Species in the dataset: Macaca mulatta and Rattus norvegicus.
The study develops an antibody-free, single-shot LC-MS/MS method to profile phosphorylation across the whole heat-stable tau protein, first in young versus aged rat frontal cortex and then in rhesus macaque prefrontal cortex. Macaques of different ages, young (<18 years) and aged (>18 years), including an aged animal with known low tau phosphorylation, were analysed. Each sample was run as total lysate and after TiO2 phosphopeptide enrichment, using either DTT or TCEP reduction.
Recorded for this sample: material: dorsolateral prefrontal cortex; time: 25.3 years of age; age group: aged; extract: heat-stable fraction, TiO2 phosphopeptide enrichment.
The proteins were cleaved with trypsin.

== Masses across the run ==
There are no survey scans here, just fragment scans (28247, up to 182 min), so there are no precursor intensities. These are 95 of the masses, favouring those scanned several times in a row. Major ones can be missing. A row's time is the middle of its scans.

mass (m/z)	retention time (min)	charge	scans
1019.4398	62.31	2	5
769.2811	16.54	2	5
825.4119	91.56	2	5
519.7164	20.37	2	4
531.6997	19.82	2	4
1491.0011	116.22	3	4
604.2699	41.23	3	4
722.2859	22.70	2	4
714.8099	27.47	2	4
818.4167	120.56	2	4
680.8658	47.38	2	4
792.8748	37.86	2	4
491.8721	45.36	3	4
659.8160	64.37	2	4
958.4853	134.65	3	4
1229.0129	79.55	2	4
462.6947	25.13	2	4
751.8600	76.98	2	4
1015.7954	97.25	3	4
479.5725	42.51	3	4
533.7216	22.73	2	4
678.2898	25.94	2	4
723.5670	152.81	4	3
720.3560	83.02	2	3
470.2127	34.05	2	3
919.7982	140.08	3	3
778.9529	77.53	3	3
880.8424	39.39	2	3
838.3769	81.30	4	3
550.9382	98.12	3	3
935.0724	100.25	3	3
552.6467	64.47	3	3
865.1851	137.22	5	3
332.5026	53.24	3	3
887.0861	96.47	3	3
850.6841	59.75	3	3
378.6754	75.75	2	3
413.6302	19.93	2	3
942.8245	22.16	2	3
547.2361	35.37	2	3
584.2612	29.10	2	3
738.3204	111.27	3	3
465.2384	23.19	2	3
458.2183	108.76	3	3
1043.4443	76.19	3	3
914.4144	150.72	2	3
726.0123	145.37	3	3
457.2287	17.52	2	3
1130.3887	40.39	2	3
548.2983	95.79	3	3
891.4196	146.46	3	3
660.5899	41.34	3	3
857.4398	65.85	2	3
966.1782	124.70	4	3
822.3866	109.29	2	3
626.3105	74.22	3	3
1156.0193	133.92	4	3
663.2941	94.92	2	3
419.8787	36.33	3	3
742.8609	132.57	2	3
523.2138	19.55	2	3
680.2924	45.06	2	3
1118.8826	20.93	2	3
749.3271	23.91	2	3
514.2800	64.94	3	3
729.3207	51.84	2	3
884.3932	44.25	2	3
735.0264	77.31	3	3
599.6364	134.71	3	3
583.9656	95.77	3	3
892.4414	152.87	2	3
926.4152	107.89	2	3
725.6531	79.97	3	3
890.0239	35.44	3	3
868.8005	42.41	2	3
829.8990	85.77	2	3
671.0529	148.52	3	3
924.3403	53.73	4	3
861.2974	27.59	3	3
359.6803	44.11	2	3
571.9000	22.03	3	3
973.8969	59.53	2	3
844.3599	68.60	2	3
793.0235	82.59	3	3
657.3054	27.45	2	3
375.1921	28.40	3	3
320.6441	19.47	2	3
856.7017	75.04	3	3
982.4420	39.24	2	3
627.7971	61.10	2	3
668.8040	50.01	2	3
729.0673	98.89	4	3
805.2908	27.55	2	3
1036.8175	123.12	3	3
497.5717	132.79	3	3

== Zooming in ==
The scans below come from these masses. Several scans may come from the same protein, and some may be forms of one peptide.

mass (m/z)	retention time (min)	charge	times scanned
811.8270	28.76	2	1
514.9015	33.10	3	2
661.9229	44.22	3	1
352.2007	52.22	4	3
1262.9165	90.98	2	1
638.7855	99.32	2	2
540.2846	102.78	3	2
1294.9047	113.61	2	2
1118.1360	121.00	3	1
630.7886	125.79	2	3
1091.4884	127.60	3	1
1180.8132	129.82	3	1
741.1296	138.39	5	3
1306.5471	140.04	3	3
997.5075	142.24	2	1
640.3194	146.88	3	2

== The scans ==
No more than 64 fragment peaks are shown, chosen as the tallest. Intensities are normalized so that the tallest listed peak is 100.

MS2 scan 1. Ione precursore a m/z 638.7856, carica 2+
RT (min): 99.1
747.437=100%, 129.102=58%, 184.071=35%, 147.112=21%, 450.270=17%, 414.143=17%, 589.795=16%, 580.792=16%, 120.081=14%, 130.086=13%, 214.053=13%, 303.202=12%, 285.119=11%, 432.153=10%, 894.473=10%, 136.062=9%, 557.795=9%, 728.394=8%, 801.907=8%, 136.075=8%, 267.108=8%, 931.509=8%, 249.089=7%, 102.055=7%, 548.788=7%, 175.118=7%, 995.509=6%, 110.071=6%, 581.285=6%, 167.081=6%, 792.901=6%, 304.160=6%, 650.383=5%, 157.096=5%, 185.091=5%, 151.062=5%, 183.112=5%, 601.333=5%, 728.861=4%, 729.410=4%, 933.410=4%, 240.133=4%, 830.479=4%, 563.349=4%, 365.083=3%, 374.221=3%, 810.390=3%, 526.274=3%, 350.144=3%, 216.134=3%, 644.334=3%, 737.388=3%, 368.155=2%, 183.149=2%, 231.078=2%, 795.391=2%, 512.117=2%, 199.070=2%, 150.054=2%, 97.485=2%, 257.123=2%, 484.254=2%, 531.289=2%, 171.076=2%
What each peak is: 120.081 (imm. F), 129.102 (y1-H2O), 130.086 (y1-NH3), 147.112 (y1), 157.096 (internal GV), 167.081 (internal PS-H2O), 184.071 (b3-H3PO4), 185.091 (internal PS), 231.078 (internal TM[+15.9949]-H2O), 249.089 (internal TM[+15.9949]), 285.119 (b4-H3PO4), 303.202 (y3), 365.083 (b4-H2O), 374.221 (y7++), 432.153 (b5-H3PO4), 450.270 (y4), 512.117 (b5-H2O), 563.349 (y5), 589.795 (precursor-H3PO4++), 601.333 (internal PSIFGV), 650.383 (y6), 747.437 (y7), 894.473 (y8), 933.410 (b10-H3PO4), 995.509 (y9)
Likeliest peptide: S[+79.9663]GGTM[+15.9949]PSIFGVK
Confidence in the match: near certain
Protein: APC membrane recruitment protein 2 (AMER2, F7HQM9)

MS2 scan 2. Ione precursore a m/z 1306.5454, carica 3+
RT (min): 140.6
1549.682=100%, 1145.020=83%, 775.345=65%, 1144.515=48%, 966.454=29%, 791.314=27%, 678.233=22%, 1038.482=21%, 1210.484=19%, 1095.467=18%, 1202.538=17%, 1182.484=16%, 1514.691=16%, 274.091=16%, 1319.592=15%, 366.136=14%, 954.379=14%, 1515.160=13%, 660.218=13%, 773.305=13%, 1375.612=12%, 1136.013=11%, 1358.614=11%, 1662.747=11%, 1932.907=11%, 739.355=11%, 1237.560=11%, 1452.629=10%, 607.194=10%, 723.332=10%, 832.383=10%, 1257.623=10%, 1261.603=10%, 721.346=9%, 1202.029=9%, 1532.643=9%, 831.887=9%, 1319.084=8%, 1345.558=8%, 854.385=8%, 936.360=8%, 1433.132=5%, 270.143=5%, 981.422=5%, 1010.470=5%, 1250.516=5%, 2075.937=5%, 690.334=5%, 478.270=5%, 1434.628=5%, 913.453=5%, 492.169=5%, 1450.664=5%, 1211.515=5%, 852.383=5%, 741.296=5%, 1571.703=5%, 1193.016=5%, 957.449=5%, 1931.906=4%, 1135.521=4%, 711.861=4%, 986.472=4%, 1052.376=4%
What each peak is: 270.143 (internal PAT), 366.136 (b3), 492.169 (b5-H3PO4), 607.194 (b6-H3PO4), 678.233 (b7-H3PO4), 723.332 (y6), 775.345 (y14++), 791.314 (b8-H3PO4), 831.887 (y15++), 832.383 (y15++ 13C), 852.383 (y7), 954.379 (b9-H3PO4), 957.449 (y18-H2O++), 966.454 (y18++), 981.422 (y8), 1038.482 (y20++), 1052.376 (b9), 1095.467 (y9), 1135.521 (y22-H2O++), 1136.013 (y22-NH3++), 1144.515 (y22++), 1145.020 (y22++ 13C), 1182.484 (b11-H3PO4), 1193.016 (y23-H2O++), 1202.029 (y23++), 1202.538 (y23++ 13C), 1210.484 (y10), 1237.560 (y24++), 1319.084 (y25++), 1319.592 (y25++ 13C), 1345.558 (b12-H3PO4), 1375.612 (y26++), 1433.132 (y27++), 1434.628 (y13-H2O), 1452.629 (y13), 1514.691 (y28++), 1532.643 (y14-NH3), 1549.682 (y14), 1662.747 (y15), 1931.906 (y18), 1932.907 (y18 13C), 2075.937 (y20)
Likeliest peptide: DSYS[+79.9663]GDALYDLYADPDGSPATLPGGKDNEETSC[+57.0215]LSR via the M+1 peak
Confidence in the match: toss-up
Competing matches: DS[+79.9663]YSGDALYDLYADPDGSPATLPGGKDNEETSC[+57.0215]LSR via the M+1 peak, long shot
These differ only in where the modification sits.
Protein: APC membrane recruitment protein 2 (AMER2, F7HQM9)

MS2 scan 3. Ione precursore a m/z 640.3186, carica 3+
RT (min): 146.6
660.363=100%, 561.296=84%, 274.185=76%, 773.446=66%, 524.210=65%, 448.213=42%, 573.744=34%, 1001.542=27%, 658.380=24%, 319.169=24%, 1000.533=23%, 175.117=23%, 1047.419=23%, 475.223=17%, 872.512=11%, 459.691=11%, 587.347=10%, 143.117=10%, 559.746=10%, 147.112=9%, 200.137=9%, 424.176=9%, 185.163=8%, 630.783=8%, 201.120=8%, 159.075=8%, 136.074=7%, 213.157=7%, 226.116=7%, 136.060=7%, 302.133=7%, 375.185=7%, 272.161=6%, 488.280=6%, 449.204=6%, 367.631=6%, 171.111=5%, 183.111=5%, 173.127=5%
What each peak is: 143.117 (internal GL-CO), 171.111 (internal GL), 175.117 (y1), 185.163 (internal VL-CO), 213.157 (internal VL), 319.169 (y3), 367.631 (b6++), 375.185 (b7-H3PO4++), 424.176 (b7++), 448.213 (y4), 459.691 (b8++), 475.223 (b9-H3PO4++), 524.210 (b9++), 561.296 (y5), 573.744 (b10++), 660.363 (y6), 773.446 (y7), 872.512 (y8), 1001.542 (y9), 1047.419 (b9)
Likeliest peptide: S[+79.9663]RTHDGLAEVLVLESGR
Confidence in the match: toss-up
Competing matches: SRT[+79.9663]HDGLAEVLVLESGR, toss-up
These differ only in where the modification sits.
Protein: APC membrane recruitment protein 2 (AMER2, F7HQM9)

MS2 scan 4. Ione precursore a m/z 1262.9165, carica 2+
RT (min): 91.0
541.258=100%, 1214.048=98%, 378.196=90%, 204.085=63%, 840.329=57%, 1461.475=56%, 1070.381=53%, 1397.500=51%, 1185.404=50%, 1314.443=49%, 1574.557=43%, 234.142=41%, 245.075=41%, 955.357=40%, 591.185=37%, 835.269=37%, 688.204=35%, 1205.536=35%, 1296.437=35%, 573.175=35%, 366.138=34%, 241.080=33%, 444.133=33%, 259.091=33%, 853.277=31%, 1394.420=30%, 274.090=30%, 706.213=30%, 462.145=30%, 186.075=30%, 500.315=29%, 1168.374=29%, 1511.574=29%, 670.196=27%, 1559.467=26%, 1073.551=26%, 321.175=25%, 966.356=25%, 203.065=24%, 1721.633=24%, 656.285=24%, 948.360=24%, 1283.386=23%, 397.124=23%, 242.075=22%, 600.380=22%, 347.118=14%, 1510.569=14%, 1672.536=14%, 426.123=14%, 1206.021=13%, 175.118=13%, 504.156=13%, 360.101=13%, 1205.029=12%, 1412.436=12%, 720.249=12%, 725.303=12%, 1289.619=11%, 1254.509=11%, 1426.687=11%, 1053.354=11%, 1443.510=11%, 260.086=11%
What each peak is: 203.065 (b2), 234.142 (y2), 242.075 (b3-H2O), 245.075 (internal DE), 260.086 (b3), 321.175 (y3), 347.118 (b4), 360.101 (internal DED), 378.196 (y4), 444.133 (b5-H2O), 462.145 (b5), 541.258 (y5), 573.175 (b6-H2O), 591.185 (b6), 656.285 (y6), 688.204 (b7-H2O), 706.213 (b7), 725.303 (y7-H3PO4), 835.269 (b8-H2O), 840.329 (y8-H3PO4), 853.277 (b8), 948.360 (b9-H2O), 955.357 (y9-H3PO4), 966.356 (b9), 1070.381 (y10-H3PO4), 1185.404 (y11-H3PO4), 1283.386 (y11), 1314.443 (y12-H3PO4), 1394.420 (y12-H2O), 1412.436 (y12), 1461.475 (y13-H3PO4), 1559.467 (y13), 1574.557 (y14-H3PO4), 1672.536 (y14), 1721.633 (y15-H3PO4)
Likeliest peptide: DSGSDEDFLM[+15.9949]EDDDDS[+79.9663]DYGSSK
Confidence in the match: near certain
Protein: Nuclear casein kinase and cyclin dependent kinase substrate 1 (NUCKS1, A0A5F7ZFR6)

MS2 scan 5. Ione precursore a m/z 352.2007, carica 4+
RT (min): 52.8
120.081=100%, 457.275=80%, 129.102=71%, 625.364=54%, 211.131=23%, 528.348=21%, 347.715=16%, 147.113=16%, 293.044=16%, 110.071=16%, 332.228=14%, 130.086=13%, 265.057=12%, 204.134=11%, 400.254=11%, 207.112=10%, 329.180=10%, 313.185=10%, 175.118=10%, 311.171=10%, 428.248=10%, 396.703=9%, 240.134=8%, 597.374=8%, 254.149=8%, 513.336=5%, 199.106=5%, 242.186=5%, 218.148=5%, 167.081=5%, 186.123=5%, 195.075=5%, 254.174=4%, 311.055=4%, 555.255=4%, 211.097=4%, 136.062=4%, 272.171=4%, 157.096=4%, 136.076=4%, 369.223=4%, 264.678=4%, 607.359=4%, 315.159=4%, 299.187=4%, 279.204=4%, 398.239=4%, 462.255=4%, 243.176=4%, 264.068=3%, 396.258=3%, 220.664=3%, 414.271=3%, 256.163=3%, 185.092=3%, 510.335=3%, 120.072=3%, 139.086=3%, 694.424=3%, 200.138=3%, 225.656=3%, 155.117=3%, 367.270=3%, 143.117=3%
What each peak is: 129.102 (y1-H2O), 130.086 (y1-NH3), 147.113 (y1), 186.123 (y2-H2O), 204.134 (y2), 242.186 (b2), 256.163 (y5-NH3++), 264.678 (y5++), 299.187 (b6-NH3++), 332.228 (y3), 396.258 (b4-H2O), 396.703 (y7++), 398.239 (y8-H3PO4++), 400.254 (internal KATV), 414.271 (b4), 513.336 (b5), 528.348 (y5), 597.374 (y6-H3PO4)
Likeliest peptide: LKATVTPS[+79.9663]PVKGK
Confidence in the match: near certain
Protein: Nuclear casein kinase and cyclin dependent kinase substrate 1 (NUCKS1, A0A5F7ZFR6)

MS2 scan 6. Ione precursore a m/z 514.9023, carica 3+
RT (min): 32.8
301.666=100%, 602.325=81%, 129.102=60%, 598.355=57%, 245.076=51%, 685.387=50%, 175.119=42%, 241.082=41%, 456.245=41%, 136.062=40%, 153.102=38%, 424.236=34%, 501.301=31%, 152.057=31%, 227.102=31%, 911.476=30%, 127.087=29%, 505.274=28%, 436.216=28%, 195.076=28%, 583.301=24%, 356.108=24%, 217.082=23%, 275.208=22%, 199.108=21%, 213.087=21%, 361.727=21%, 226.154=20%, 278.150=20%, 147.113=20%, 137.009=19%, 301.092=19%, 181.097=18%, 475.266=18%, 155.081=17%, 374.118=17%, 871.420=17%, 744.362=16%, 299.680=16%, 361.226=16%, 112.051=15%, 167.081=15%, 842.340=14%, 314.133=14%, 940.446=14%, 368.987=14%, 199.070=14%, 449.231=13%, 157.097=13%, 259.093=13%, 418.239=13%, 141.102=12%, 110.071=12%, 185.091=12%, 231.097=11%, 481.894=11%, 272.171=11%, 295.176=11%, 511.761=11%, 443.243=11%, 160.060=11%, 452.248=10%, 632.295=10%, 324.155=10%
What each peak is: 129.102 (y1-H2O), 147.113 (y1), 231.097 (a2), 241.082 (b2-H2O), 259.093 (b2), 275.208 (y2), 299.680 (y5++), 314.133 (internal PES), 324.155 (internal PPE), 356.108 (b3-H2O), 374.118 (b3), 452.248 (internal PPEK), 456.245 (y8++), 501.301 (y4), 511.761 (y9-H2O++), 598.355 (y5), 685.387 (y6), 911.476 (y8)
Likeliest peptide: EEDEEPESPPEKK
Confidence in the match: very likely
Protein: Nuclear casein kinase and cyclin dependent kinase substrate 1 (NUCKS1, A0A5F7ZFR6)

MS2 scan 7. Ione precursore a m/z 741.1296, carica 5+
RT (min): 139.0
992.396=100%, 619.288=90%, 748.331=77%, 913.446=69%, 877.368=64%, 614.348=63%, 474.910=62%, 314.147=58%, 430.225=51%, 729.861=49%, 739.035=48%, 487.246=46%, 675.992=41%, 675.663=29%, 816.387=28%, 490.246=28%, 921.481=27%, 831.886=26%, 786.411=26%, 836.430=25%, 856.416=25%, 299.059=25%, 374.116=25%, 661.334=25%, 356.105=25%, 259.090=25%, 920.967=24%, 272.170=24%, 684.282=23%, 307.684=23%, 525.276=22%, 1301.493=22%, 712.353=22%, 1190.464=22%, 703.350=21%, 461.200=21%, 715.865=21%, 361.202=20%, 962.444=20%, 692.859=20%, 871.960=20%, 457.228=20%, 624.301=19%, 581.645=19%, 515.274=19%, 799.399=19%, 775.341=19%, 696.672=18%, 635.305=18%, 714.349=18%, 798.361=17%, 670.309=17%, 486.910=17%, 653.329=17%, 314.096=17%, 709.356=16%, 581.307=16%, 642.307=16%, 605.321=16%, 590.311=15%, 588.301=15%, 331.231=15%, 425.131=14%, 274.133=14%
What each peak is: 356.105 (internal EED-H2O), 361.202 (y3), 374.116 (internal EED), 486.910 (b14+++), 490.246 (y4), 525.276 (b10++), 581.307 (b17+++), 581.645 (b17+++ 13C), 588.301 (b12-H2O++), 619.288 (y5), 661.334 (b13++), 729.861 (b14++), 748.331 (y6), 786.411 (b15++), 799.399 (b8), 877.368 (y7), 992.396 (y8), 1190.464 (y10-H3PO4)
Likeliest peptide: LKC[+57.0215]GSGPVHISGQHLVAVEEDAES[+79.9663]EDEEEEDVK
Confidence in the match: very likely
Protein: Nucleophosmin (NPM1, F7AWJ2)

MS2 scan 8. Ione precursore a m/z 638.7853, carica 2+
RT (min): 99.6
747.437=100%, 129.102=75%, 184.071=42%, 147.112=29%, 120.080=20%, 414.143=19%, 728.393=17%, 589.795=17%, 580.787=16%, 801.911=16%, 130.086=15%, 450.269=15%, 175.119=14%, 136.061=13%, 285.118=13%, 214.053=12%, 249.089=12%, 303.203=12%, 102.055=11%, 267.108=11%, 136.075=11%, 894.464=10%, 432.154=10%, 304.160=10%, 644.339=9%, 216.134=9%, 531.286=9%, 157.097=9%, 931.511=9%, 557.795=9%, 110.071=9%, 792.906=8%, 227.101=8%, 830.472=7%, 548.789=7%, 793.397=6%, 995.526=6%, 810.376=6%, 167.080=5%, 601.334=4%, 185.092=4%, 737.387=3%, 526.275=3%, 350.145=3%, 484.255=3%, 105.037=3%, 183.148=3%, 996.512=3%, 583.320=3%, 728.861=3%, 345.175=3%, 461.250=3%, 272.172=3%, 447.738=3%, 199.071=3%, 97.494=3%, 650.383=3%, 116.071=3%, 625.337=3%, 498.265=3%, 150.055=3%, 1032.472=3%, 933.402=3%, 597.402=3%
Same precursor as scan 1. Recurring here: scan 1's y1, y3, y4, y6, y7, y8 and y9.
What each peak is: 120.080 (imm. F), 129.102 (y1-H2O), 130.086 (y1-NH3), 147.112 (y1), 157.097 (internal GV), 167.080 (internal PS-H2O), 184.071 (b3-H3PO4), 185.092 (internal PS), 249.089 (internal TM[+15.9949]), 285.118 (b4-H3PO4), 303.203 (y3), 432.154 (b5-H3PO4), 447.738 (y8++), 450.269 (y4), 498.265 (y9++), 589.795 (precursor-H3PO4++), 601.334 (internal PSIFGV), 650.383 (y6), 747.437 (y7), 830.472 (y8-CH4SO), 894.464 (y8), 933.402 (b10-H3PO4), 995.526 (y9), 1032.472 (b11-H3PO4)
Likeliest peptide: S[+79.9663]GGTM[+15.9949]PSIFGVK
Confidence in the match: near certain
Protein: APC membrane recruitment protein 2 (AMER2, F7HQM9)

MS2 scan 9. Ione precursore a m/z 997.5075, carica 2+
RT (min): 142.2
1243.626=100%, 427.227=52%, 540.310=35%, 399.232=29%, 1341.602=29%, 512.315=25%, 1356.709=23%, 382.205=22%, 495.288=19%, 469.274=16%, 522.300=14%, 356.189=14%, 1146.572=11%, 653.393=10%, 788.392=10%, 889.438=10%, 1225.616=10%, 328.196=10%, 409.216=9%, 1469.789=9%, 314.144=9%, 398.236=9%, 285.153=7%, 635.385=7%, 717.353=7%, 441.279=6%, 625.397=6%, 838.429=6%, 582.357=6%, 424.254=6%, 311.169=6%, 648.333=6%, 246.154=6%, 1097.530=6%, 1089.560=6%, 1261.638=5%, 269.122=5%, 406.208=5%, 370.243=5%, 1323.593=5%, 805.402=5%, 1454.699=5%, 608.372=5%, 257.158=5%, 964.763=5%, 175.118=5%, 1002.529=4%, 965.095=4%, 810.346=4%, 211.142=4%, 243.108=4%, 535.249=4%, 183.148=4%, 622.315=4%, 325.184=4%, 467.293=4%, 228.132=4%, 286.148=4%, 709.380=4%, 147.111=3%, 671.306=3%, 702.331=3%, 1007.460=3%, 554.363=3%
What each peak is: 147.111 (y1), 183.148 (internal LP-CO), 211.142 (internal LP), 228.132 (internal GGL), 243.108 (internal AGGG), 285.153 (internal GGGL), 286.148 (a5), 314.144 (b5), 399.232 (a6), 406.208 (y3), 409.216 (b6-H2O), 427.227 (b6), 512.315 (a7), 522.300 (b7-H2O), 535.249 (y4), 540.310 (b7), 622.315 (y12-H3PO4++), 625.397 (a8), 635.385 (b8-H2O), 648.333 (y5), 653.393 (b8), 671.306 (y12++), 717.353 (y6-H3PO4), 788.392 (y7-H3PO4), 889.438 (y8-H3PO4), 1002.529 (y9-H3PO4), 1089.560 (y10-H3PO4), 1146.572 (y11-H3PO4), 1243.626 (y12-H3PO4), 1323.593 (y12-H2O), 1341.602 (y12), 1356.709 (y13-H3PO4), 1469.789 (y14-H3PO4)
Likeliest peptide: AAGGGLILPGSLTAS[+79.9663]LEC[+57.0215]VK
Confidence in the match: near certain
Protein: APC membrane recruitment protein 2 (AMER2, F7HQM9)

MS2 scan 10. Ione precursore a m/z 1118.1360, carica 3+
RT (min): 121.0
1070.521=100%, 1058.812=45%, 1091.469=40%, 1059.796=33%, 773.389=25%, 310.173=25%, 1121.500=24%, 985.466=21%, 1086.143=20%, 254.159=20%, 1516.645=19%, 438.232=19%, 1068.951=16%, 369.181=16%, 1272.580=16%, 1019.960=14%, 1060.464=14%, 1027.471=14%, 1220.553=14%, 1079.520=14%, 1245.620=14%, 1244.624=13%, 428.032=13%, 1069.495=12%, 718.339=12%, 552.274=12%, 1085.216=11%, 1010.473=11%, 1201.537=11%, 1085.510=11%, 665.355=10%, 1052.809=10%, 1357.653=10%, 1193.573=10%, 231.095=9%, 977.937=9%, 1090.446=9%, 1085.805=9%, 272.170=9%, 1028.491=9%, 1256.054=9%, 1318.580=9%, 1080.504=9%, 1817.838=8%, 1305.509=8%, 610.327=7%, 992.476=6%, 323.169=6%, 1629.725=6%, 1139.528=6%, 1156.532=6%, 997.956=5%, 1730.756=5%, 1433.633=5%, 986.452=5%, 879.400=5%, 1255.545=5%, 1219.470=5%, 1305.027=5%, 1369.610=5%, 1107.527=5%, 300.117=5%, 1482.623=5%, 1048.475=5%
What each peak is: 254.159 (b2), 310.173 (y2), 369.181 (b3), 438.232 (y4), 552.274 (y5), 610.327 (b5), 665.355 (y6), 773.389 (b6), 985.466 (b8), 1090.446 (y9), 1121.500 (y10-H3PO4), 1139.528 (b10-H2O), 1219.470 (y10), 1220.553 (y11-H3PO4), 1255.545 (b11-NH3), 1272.580 (b11), 1516.645 (b13), 1629.725 (b14), 1730.756 (b15)
Likeliest peptide: RPDIQYPDATDEDITS[+79.9663]HVES[+79.9663]EELNGAYK
Confidence in the match: likely
Competing matches: RPDIQYPDATDEDIT[+79.9663]SHVES[+79.9663]EELNGAYK, long shot
These differ only in where the modification sits.
Protein: Osteopontin isoform a (SPP1, F7F5M6)

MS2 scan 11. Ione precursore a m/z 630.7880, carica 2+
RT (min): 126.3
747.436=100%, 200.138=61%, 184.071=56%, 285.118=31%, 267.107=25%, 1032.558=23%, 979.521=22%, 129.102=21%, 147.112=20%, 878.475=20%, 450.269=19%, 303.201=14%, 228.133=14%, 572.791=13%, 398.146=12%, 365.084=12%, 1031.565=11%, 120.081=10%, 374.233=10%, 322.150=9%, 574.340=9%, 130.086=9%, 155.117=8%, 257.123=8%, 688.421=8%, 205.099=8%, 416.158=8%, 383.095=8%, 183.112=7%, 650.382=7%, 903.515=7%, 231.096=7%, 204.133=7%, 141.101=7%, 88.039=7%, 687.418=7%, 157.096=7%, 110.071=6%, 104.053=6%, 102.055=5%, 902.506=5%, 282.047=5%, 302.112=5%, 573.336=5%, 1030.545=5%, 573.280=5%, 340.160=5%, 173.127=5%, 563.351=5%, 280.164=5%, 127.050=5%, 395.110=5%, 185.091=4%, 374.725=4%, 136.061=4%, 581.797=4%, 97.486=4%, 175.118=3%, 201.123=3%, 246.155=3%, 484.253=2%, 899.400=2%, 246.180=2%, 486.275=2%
Relative to scan 8, the neutral mass is about 15.99 Da lighter. Shared peaks include scan 8's y1, y3, y4, y6 and y7. Moved by the same mass: that scan's y8 to 878.475, y9 to 979.521.
What each peak is: 104.053 (imm. M), 120.081 (imm. F), 127.050 (b2-H3PO4), 129.102 (y1-H2O), 130.086 (y1-NH3), 147.112 (y1), 157.096 (internal GV), 173.127 (internal SI-CO), 183.112 (internal SI-H2O), 184.071 (b3-H3PO4), 185.091 (internal PS), 201.123 (internal SI), 246.180 (y2), 282.047 (b3), 285.118 (b4-H3PO4), 303.201 (y3), 365.084 (b4-H2O), 383.095 (b4), 416.158 (b5-H3PO4), 450.269 (y4), 563.351 (y5), 581.797 (precursor-H3PO4++), 650.382 (y6), 747.436 (y7), 878.475 (y8), 979.521 (y9)
Likeliest peptide: S[+79.9663]GGTMPSIFGVK
Confidence in the match: near certain
Protein: APC membrane recruitment protein 2 (AMER2, F7HQM9)

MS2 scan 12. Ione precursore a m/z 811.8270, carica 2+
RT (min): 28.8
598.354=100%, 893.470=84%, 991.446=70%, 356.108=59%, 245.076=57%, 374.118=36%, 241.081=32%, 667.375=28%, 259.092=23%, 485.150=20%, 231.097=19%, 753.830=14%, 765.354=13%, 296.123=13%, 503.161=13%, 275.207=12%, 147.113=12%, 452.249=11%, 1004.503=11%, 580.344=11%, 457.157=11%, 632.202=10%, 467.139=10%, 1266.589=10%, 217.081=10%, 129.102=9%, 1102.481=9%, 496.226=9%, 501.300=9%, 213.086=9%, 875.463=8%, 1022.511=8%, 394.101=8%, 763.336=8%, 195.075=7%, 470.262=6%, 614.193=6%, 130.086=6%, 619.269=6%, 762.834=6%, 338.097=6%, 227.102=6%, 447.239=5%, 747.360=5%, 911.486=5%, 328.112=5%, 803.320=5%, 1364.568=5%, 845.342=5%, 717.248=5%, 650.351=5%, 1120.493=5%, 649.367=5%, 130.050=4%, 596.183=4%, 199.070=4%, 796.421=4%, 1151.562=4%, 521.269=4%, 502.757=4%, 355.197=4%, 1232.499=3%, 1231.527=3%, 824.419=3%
Relative to scan 6, the neutral mass is about 79.95 Da heavier. Shared peaks include scan 6's b2, b3, y1, y2, y4 and y5. Shifted by that mass, divided by the ion's charge: that scan's y6 to 765.354, y8 to 991.446, y8++ to 496.226.
What each peak is: 129.102 (y1-H2O), 130.086 (y1-NH3), 147.113 (y1), 217.081 (internal ED-CO), 227.102 (internal EP), 231.097 (a2), 241.081 (b2-H2O), 245.076 (internal ED), 259.092 (b2), 275.207 (y2), 355.197 (internal PEK), 356.108 (b3-H2O), 374.118 (b3), 394.101 (internal PES[+79.9663]), 447.239 (y8-H3PO4++), 452.249 (internal PPEK), 485.150 (b4-H2O), 496.226 (y8++), 501.300 (y4), 503.161 (b4), 580.344 (y5-H2O), 598.354 (y5), 614.193 (b5-H2O), 632.202 (b5), 667.375 (y6-H3PO4), 717.248 (internal PES[+79.9663]PPE), 762.834 (precursor-H3PO4++), 763.336 (precursor-H3PO4++ 13C), 765.354 (y6), 796.421 (y7-H3PO4), 893.470 (y8-H3PO4), 991.446 (y8), 1022.511 (y9-H3PO4), 1102.481 (y9-H2O), 1120.493 (y9), 1151.562 (y10-H3PO4), 1231.527 (y10-H2O), 1232.499 (y10-NH3), 1266.589 (y11-H3PO4), 1364.568 (y11)
Likeliest peptide: EEDEEPES[+79.9663]PPEKK
Confidence in the match: near certain
Protein: Nuclear casein kinase and cyclin dependent kinase substrate 1 (NUCKS1, A0A5F7ZFR6)

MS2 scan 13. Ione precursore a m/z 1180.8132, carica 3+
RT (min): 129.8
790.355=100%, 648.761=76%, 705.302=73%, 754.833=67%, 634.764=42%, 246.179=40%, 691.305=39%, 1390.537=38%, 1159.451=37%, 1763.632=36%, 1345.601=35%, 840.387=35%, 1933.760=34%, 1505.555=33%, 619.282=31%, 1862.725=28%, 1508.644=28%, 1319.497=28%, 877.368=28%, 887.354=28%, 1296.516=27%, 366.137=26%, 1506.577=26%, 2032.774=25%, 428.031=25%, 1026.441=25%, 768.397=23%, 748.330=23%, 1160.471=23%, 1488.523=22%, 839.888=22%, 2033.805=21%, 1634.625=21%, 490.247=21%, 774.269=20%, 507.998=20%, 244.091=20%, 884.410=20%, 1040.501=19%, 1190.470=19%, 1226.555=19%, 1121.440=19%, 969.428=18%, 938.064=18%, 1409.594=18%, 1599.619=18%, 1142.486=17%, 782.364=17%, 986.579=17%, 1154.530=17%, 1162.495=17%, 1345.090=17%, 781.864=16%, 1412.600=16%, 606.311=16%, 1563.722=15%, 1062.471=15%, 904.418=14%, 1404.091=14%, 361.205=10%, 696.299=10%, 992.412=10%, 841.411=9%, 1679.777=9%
Compared with scan 7, this peptide measures about 161.19 Da lighter. Shared peaks include scan 7's y3, y4, y5, y6, y7 and y8.
What each peak is: 246.179 (y2), 361.205 (y3), 490.247 (y4), 619.282 (y5), 748.330 (y6), 781.864 (b15-H2O++), 782.364 (b15-H2O++ 13C), 790.355 (b8-H3PO4), 840.387 (b16++), 877.368 (y7), 969.428 (b18++), 992.412 (y8), 1062.471 (b20++), 1121.440 (y9), 1160.471 (b11), 1190.470 (y10-H3PO4), 1319.497 (y11-H3PO4), 1390.537 (y12-H3PO4), 1412.600 (b26-H3PO4++), 1488.523 (y12), 1505.555 (y13-H3PO4), 1634.625 (y14-H3PO4), 1679.777 (b16), 1763.632 (y15-H3PO4), 1862.725 (y16-H3PO4), 1933.760 (y17-H3PO4)
Likeliest peptide: C[+57.0215]GS[+79.9663]GPVHISGQHLVAVEEDAES[+79.9663]EDEEEEDVK
Confidence in the match: very likely
Protein: Nucleophosmin (NPM1, F7AWJ2)

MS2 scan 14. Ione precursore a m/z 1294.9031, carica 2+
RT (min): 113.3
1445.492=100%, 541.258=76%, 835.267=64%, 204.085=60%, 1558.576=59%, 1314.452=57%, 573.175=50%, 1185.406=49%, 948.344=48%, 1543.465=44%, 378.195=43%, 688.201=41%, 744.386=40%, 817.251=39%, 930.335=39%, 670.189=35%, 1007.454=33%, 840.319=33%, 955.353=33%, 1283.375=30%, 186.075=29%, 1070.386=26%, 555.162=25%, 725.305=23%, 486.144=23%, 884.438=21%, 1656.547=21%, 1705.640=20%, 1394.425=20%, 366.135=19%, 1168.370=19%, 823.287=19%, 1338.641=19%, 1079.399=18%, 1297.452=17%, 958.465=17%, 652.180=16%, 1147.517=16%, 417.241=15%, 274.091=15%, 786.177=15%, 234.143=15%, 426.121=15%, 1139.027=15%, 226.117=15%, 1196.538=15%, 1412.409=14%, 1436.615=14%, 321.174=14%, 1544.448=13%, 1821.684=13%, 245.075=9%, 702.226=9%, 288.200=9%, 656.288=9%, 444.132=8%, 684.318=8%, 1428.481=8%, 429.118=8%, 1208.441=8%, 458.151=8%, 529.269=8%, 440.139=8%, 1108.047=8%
Against scan 4, the neutral mass is about 63.97 Da heavier. Recurring here: that scan's y2, y3, y4, y5, y6 and y11.
What each peak is: 234.143 (y2), 245.075 (internal DE), 321.174 (y3), 378.195 (y4), 444.132 (b5-H3PO4), 541.258 (y5), 573.175 (b6-H3PO4), 656.288 (y6), 688.201 (b7-H3PO4), 725.305 (y7-H3PO4), 786.177 (b7), 823.287 (y7), 835.267 (b8-H3PO4), 948.344 (b9-H3PO4), 955.353 (y9-H3PO4), 1070.386 (y10-H3PO4), 1079.399 (b10-H3PO4), 1185.406 (y11-H3PO4), 1208.441 (b11-H3PO4), 1283.375 (y11), 1314.452 (y12-H3PO4), 1394.425 (y12-H2O), 1445.492 (y13-H3PO4), 1543.465 (y13), 1558.576 (y14-H3PO4), 1656.547 (y14), 1705.640 (y15-H3PO4)
Likeliest peptide: DSGS[+79.9663]DEDFLMEDDDDS[+79.9663]DYGSSK
Confidence in the match: toss-up
Competing matches: DS[+79.9663]GSDEDFLMEDDDDS[+79.9663]DYGSSK, toss-up
These differ only in where the modification sits.
Protein: Nuclear casein kinase and cyclin dependent kinase substrate 1 (NUCKS1, A0A5F7ZFR6)

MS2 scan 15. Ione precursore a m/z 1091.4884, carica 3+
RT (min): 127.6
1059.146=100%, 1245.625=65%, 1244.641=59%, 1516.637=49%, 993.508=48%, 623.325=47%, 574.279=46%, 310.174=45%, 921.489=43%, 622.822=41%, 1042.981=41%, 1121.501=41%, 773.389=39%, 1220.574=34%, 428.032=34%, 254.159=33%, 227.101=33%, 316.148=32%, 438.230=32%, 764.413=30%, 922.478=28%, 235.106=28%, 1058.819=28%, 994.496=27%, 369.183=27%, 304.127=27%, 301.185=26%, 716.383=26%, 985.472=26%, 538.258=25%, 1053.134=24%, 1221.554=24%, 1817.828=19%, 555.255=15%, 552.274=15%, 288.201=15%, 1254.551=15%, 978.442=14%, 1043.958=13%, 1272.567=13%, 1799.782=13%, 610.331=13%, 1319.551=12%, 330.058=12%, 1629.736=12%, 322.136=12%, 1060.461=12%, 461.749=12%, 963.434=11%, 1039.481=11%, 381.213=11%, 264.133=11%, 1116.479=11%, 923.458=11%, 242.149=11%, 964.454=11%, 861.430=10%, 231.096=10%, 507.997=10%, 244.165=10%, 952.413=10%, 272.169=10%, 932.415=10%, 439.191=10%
What each peak is: 254.159 (b2), 310.174 (y2), 369.183 (b3), 381.213 (y3), 438.230 (y4), 552.274 (y5), 610.331 (b5), 773.389 (b6), 923.458 (y8), 985.472 (b8), 1039.481 (b9-NH3), 1058.819 (precursor-H3PO4+++), 1059.146 (precursor-H3PO4+++ 13C), 1121.501 (y10-H3PO4), 1220.574 (y11-H3PO4), 1254.551 (b11-H2O), 1272.567 (b11), 1516.637 (b13), 1629.736 (b14), 1799.782 (b16-H2O), 1817.828 (b16)
Likeliest peptide: RPDIQYPDATDEDITSHVES[+79.9663]EELNGAYK
Confidence in the match: very likely
Protein: Osteopontin isoform a (SPP1, F7F5M6)

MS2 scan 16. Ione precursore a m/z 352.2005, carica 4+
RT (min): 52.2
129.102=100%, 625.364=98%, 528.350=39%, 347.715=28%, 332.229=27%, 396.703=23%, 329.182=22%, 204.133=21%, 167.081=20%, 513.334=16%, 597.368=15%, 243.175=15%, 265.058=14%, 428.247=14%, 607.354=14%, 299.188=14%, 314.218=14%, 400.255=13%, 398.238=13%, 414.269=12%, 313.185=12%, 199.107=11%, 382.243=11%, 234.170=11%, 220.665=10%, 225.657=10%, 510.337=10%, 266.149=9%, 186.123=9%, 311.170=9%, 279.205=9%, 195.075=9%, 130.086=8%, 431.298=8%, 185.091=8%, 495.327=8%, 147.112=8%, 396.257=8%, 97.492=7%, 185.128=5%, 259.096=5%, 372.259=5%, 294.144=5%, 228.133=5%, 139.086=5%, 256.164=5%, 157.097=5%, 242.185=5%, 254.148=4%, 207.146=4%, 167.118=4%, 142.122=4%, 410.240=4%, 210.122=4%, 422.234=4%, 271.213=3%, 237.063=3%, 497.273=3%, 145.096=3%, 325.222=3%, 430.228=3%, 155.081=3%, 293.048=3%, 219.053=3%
Same precursor as scan 5. Shared peaks include that scan's b2, b4, b5, y1, y2, y3, y5 and y7++.
What each peak is: 129.102 (y1-H2O), 130.086 (y1-NH3), 147.112 (y1), 186.123 (y2-H2O), 204.133 (y2), 242.185 (b2), 256.164 (y5-NH3++), 314.218 (y3-H2O), 325.222 (internal PVK), 332.229 (y3), 382.243 (internal PVKG), 396.257 (b4-H2O), 396.703 (y7++), 398.238 (y8-H3PO4++), 400.255 (internal KATV), 414.269 (b4), 431.298 (y4), 495.327 (b5-H2O), 513.334 (b5), 528.350 (y5)
Likeliest peptide: LKATVTPS[+79.9663]PVKGK
Confidence in the match: near certain
Protein: Nuclear casein kinase and cyclin dependent kinase substrate 1 (NUCKS1, A0A5F7ZFR6)

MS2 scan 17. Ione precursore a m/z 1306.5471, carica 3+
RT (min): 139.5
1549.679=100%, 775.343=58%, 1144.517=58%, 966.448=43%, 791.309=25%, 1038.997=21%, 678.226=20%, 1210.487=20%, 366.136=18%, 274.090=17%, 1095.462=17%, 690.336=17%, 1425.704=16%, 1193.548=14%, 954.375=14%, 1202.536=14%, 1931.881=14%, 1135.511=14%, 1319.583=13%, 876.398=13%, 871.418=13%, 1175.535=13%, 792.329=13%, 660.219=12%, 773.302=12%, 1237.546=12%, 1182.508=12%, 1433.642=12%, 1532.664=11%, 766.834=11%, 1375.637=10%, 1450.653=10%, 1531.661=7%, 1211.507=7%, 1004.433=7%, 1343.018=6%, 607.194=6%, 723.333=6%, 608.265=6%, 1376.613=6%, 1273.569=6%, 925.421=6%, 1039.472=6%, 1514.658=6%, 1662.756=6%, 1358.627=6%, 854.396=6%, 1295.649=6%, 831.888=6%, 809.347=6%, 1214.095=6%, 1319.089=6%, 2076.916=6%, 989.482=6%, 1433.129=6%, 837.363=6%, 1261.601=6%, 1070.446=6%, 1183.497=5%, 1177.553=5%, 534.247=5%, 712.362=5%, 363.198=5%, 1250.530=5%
What each peak is: 607.194 (b6-H3PO4), 678.226 (b7-H3PO4), 723.333 (y6), 766.834 (y14-NH3++), 775.343 (y14++), 791.309 (b8-H3PO4), 831.888 (y15++), 954.375 (b9-H3PO4), 966.448 (y18++), 1095.462 (y9), 1135.511 (y22-H2O++), 1144.517 (y22++), 1210.487 (y10), 1237.546 (y24++), 1319.089 (y25++), 1319.583 (y25++ 13C), 1375.637 (y26++), 1433.129 (y27++), 1433.642 (y27++ 13C), 1514.658 (y28++), 1531.661 (y14-H2O), 1532.664 (y14-NH3), 1549.679 (y14), 1662.756 (y15), 1931.881 (y18)
Likeliest peptide: DSYS[+79.9663]GDALYDLYADPDGSPATLPGGKDNEETSC[+57.0215]LSR via the M+1 peak
Confidence in the match: toss-up
Competing matches: DS[+79.9663]YSGDALYDLYADPDGSPATLPGGKDNEETSC[+57.0215]LSR via the M+1 peak, long shot
These differ only in where the modification sits.
Protein: APC membrane recruitment protein 2 (AMER2, F7HQM9)

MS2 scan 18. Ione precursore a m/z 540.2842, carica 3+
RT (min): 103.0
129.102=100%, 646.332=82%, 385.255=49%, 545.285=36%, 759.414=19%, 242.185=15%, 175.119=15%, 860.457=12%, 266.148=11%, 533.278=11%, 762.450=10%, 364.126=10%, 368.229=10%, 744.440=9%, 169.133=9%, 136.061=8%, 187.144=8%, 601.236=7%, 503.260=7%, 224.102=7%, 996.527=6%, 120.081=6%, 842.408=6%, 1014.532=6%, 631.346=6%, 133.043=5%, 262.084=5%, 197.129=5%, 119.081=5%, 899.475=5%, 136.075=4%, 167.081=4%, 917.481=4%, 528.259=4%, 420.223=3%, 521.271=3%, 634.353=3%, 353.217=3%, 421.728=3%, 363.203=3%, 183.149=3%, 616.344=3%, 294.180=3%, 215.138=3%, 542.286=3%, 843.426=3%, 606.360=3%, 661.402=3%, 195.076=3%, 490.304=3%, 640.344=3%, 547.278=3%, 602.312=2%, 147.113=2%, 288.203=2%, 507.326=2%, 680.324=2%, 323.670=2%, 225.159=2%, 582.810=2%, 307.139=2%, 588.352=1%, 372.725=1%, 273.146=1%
What each peak is: 133.043 (imm. C(cam)), 169.133 (internal PV-CO), 175.119 (y1), 187.144 (internal TI-CO), 197.129 (internal PV), 215.138 (internal TI), 225.159 (b2-NH3), 242.185 (b2), 262.084 (internal TC[+57.0215]), 273.146 (y4++), 288.203 (y2), 323.670 (y5++), 364.126 (internal PVS[+79.9663]), 368.229 (y3-NH3), 385.255 (y3), 421.728 (y7-H2O++), 507.326 (b5-H3PO4), 528.259 (y4-NH3), 542.286 (y10-H3PO4++), 545.285 (y4), 640.344 (y12-H3PO4++), 646.332 (y5), 661.402 (b7-H3PO4), 680.324 (y12-H2O++), 759.414 (y6), 762.450 (b8-H3PO4), 842.408 (b8-H2O), 860.457 (y7), 899.475 (y8-H2O), 917.481 (y8), 996.527 (y9-H2O), 1014.532 (y9)
Likeliest peptide: LKPVS[+79.9663]PGTITC[+57.0215]PLR
Confidence in the match: near certain
Protein: APC membrane recruitment protein 2 (AMER2, F7HQM9)

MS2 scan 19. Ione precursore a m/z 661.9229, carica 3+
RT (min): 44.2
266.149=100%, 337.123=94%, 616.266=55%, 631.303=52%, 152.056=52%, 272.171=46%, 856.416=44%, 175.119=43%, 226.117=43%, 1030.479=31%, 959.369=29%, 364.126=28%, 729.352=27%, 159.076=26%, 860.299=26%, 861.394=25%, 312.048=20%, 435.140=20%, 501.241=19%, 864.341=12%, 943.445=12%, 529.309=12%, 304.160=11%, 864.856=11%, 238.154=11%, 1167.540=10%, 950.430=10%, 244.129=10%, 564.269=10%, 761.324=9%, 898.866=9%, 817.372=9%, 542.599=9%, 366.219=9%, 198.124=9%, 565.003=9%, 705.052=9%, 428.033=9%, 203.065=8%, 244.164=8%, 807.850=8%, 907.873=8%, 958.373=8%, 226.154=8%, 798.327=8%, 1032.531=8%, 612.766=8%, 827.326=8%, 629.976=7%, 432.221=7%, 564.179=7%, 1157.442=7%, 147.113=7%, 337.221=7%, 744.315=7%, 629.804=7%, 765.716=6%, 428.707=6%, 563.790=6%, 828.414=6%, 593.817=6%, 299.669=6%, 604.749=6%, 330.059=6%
What each peak is: 159.076 (b2), 175.119 (y1), 304.160 (y2), 432.221 (y3), 501.241 (y4-H3PO4), 616.266 (y5-H3PO4), 729.352 (y6-H3PO4), 798.327 (y13++), 827.326 (y6), 828.414 (y7-H3PO4), 907.873 (y16-H3PO4++), 943.445 (y8-H3PO4), 1030.479 (y9-H3PO4), 1157.442 (b11), 1167.540 (y10-H3PO4)
Likeliest peptide: ASDDSNEHSDVIDS[+79.9663]QER
Confidence in the match: near certain
Protein: Osteopontin isoform a (SPP1, F7F5M6)

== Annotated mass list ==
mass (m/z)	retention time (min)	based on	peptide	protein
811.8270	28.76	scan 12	EEDEEPES[+79.9663]PPEKK	NUCKS1
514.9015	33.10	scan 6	EEDEEPESPPEKK	NUCKS1
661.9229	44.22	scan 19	ASDDSNEHSDVIDS[+79.9663]QER	SPP1
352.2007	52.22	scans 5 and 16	LKATVTPS[+79.9663]PVKGK	NUCKS1
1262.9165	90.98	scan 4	DSGSDEDFLM[+15.9949]EDDDDS[+79.9663]DYGSSK	NUCKS1
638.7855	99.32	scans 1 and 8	S[+79.9663]GGTM[+15.9949]PSIFGVK	AMER2
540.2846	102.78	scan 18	LKPVS[+79.9663]PGTITC[+57.0215]PLR	AMER2
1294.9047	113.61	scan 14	DSGS[+79.9663]DEDFLMEDDDDS[+79.9663]DYGSSK (site uncertain)	NUCKS1
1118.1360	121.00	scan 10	RPDIQYPDATDEDITS[+79.9663]HVES[+79.9663]EELNGAYK (site uncertain)	SPP1
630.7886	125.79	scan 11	S[+79.9663]GGTMPSIFGVK	AMER2
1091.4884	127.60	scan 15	RPDIQYPDATDEDITSHVES[+79.9663]EELNGAYK	SPP1
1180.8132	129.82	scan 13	C[+57.0215]GS[+79.9663]GPVHISGQHLVAVEEDAES[+79.9663]EDEEEEDVK	NPM1
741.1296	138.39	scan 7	LKC[+57.0215]GSGPVHISGQHLVAVEEDAES[+79.9663]EDEEEEDVK	NPM1
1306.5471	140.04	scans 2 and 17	DSYS[+79.9663]GDALYDLYADPDGSPATLPGGKDNEETSC[+57.0215]LSR via the M+1 peak (site uncertain)	AMER2
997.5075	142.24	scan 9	AAGGGLILPGSLTAS[+79.9663]LEC[+57.0215]VK	AMER2
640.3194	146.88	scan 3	S[+79.9663]RTHDGLAEVLVLESGR (site uncertain)	AMER2

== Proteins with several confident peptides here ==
- Scans 1, 2, 3, 8, 9, 11, 17 and 18: 5 peptides of APC membrane recruitment protein 2 (AMER2, F7HQM9). These scans cover residues 74-85, 101-117, 217-236 and 427-476 of its 550 residues.
- Scans 4, 5, 6, 12, 14 and 16: 3 peptides of Nuclear casein kinase and cyclin dependent kinase substrate 1 (NUCKS1, A0A5F7ZFR6). These scans cover residues 134-155, 179-191 and 212-224 of its 248 residues.
- Scans 7 and 13: 2 peptides of Nucleophosmin (NPM1, F7AWJ2). These scans cover residues 102-134 of its 294 residues.
- Scans 10, 15 and 19: 2 peptides of Osteopontin isoform a (SPP1, F7F5M6). These scans cover residues 176-203 and 250-266 of its 314 residues.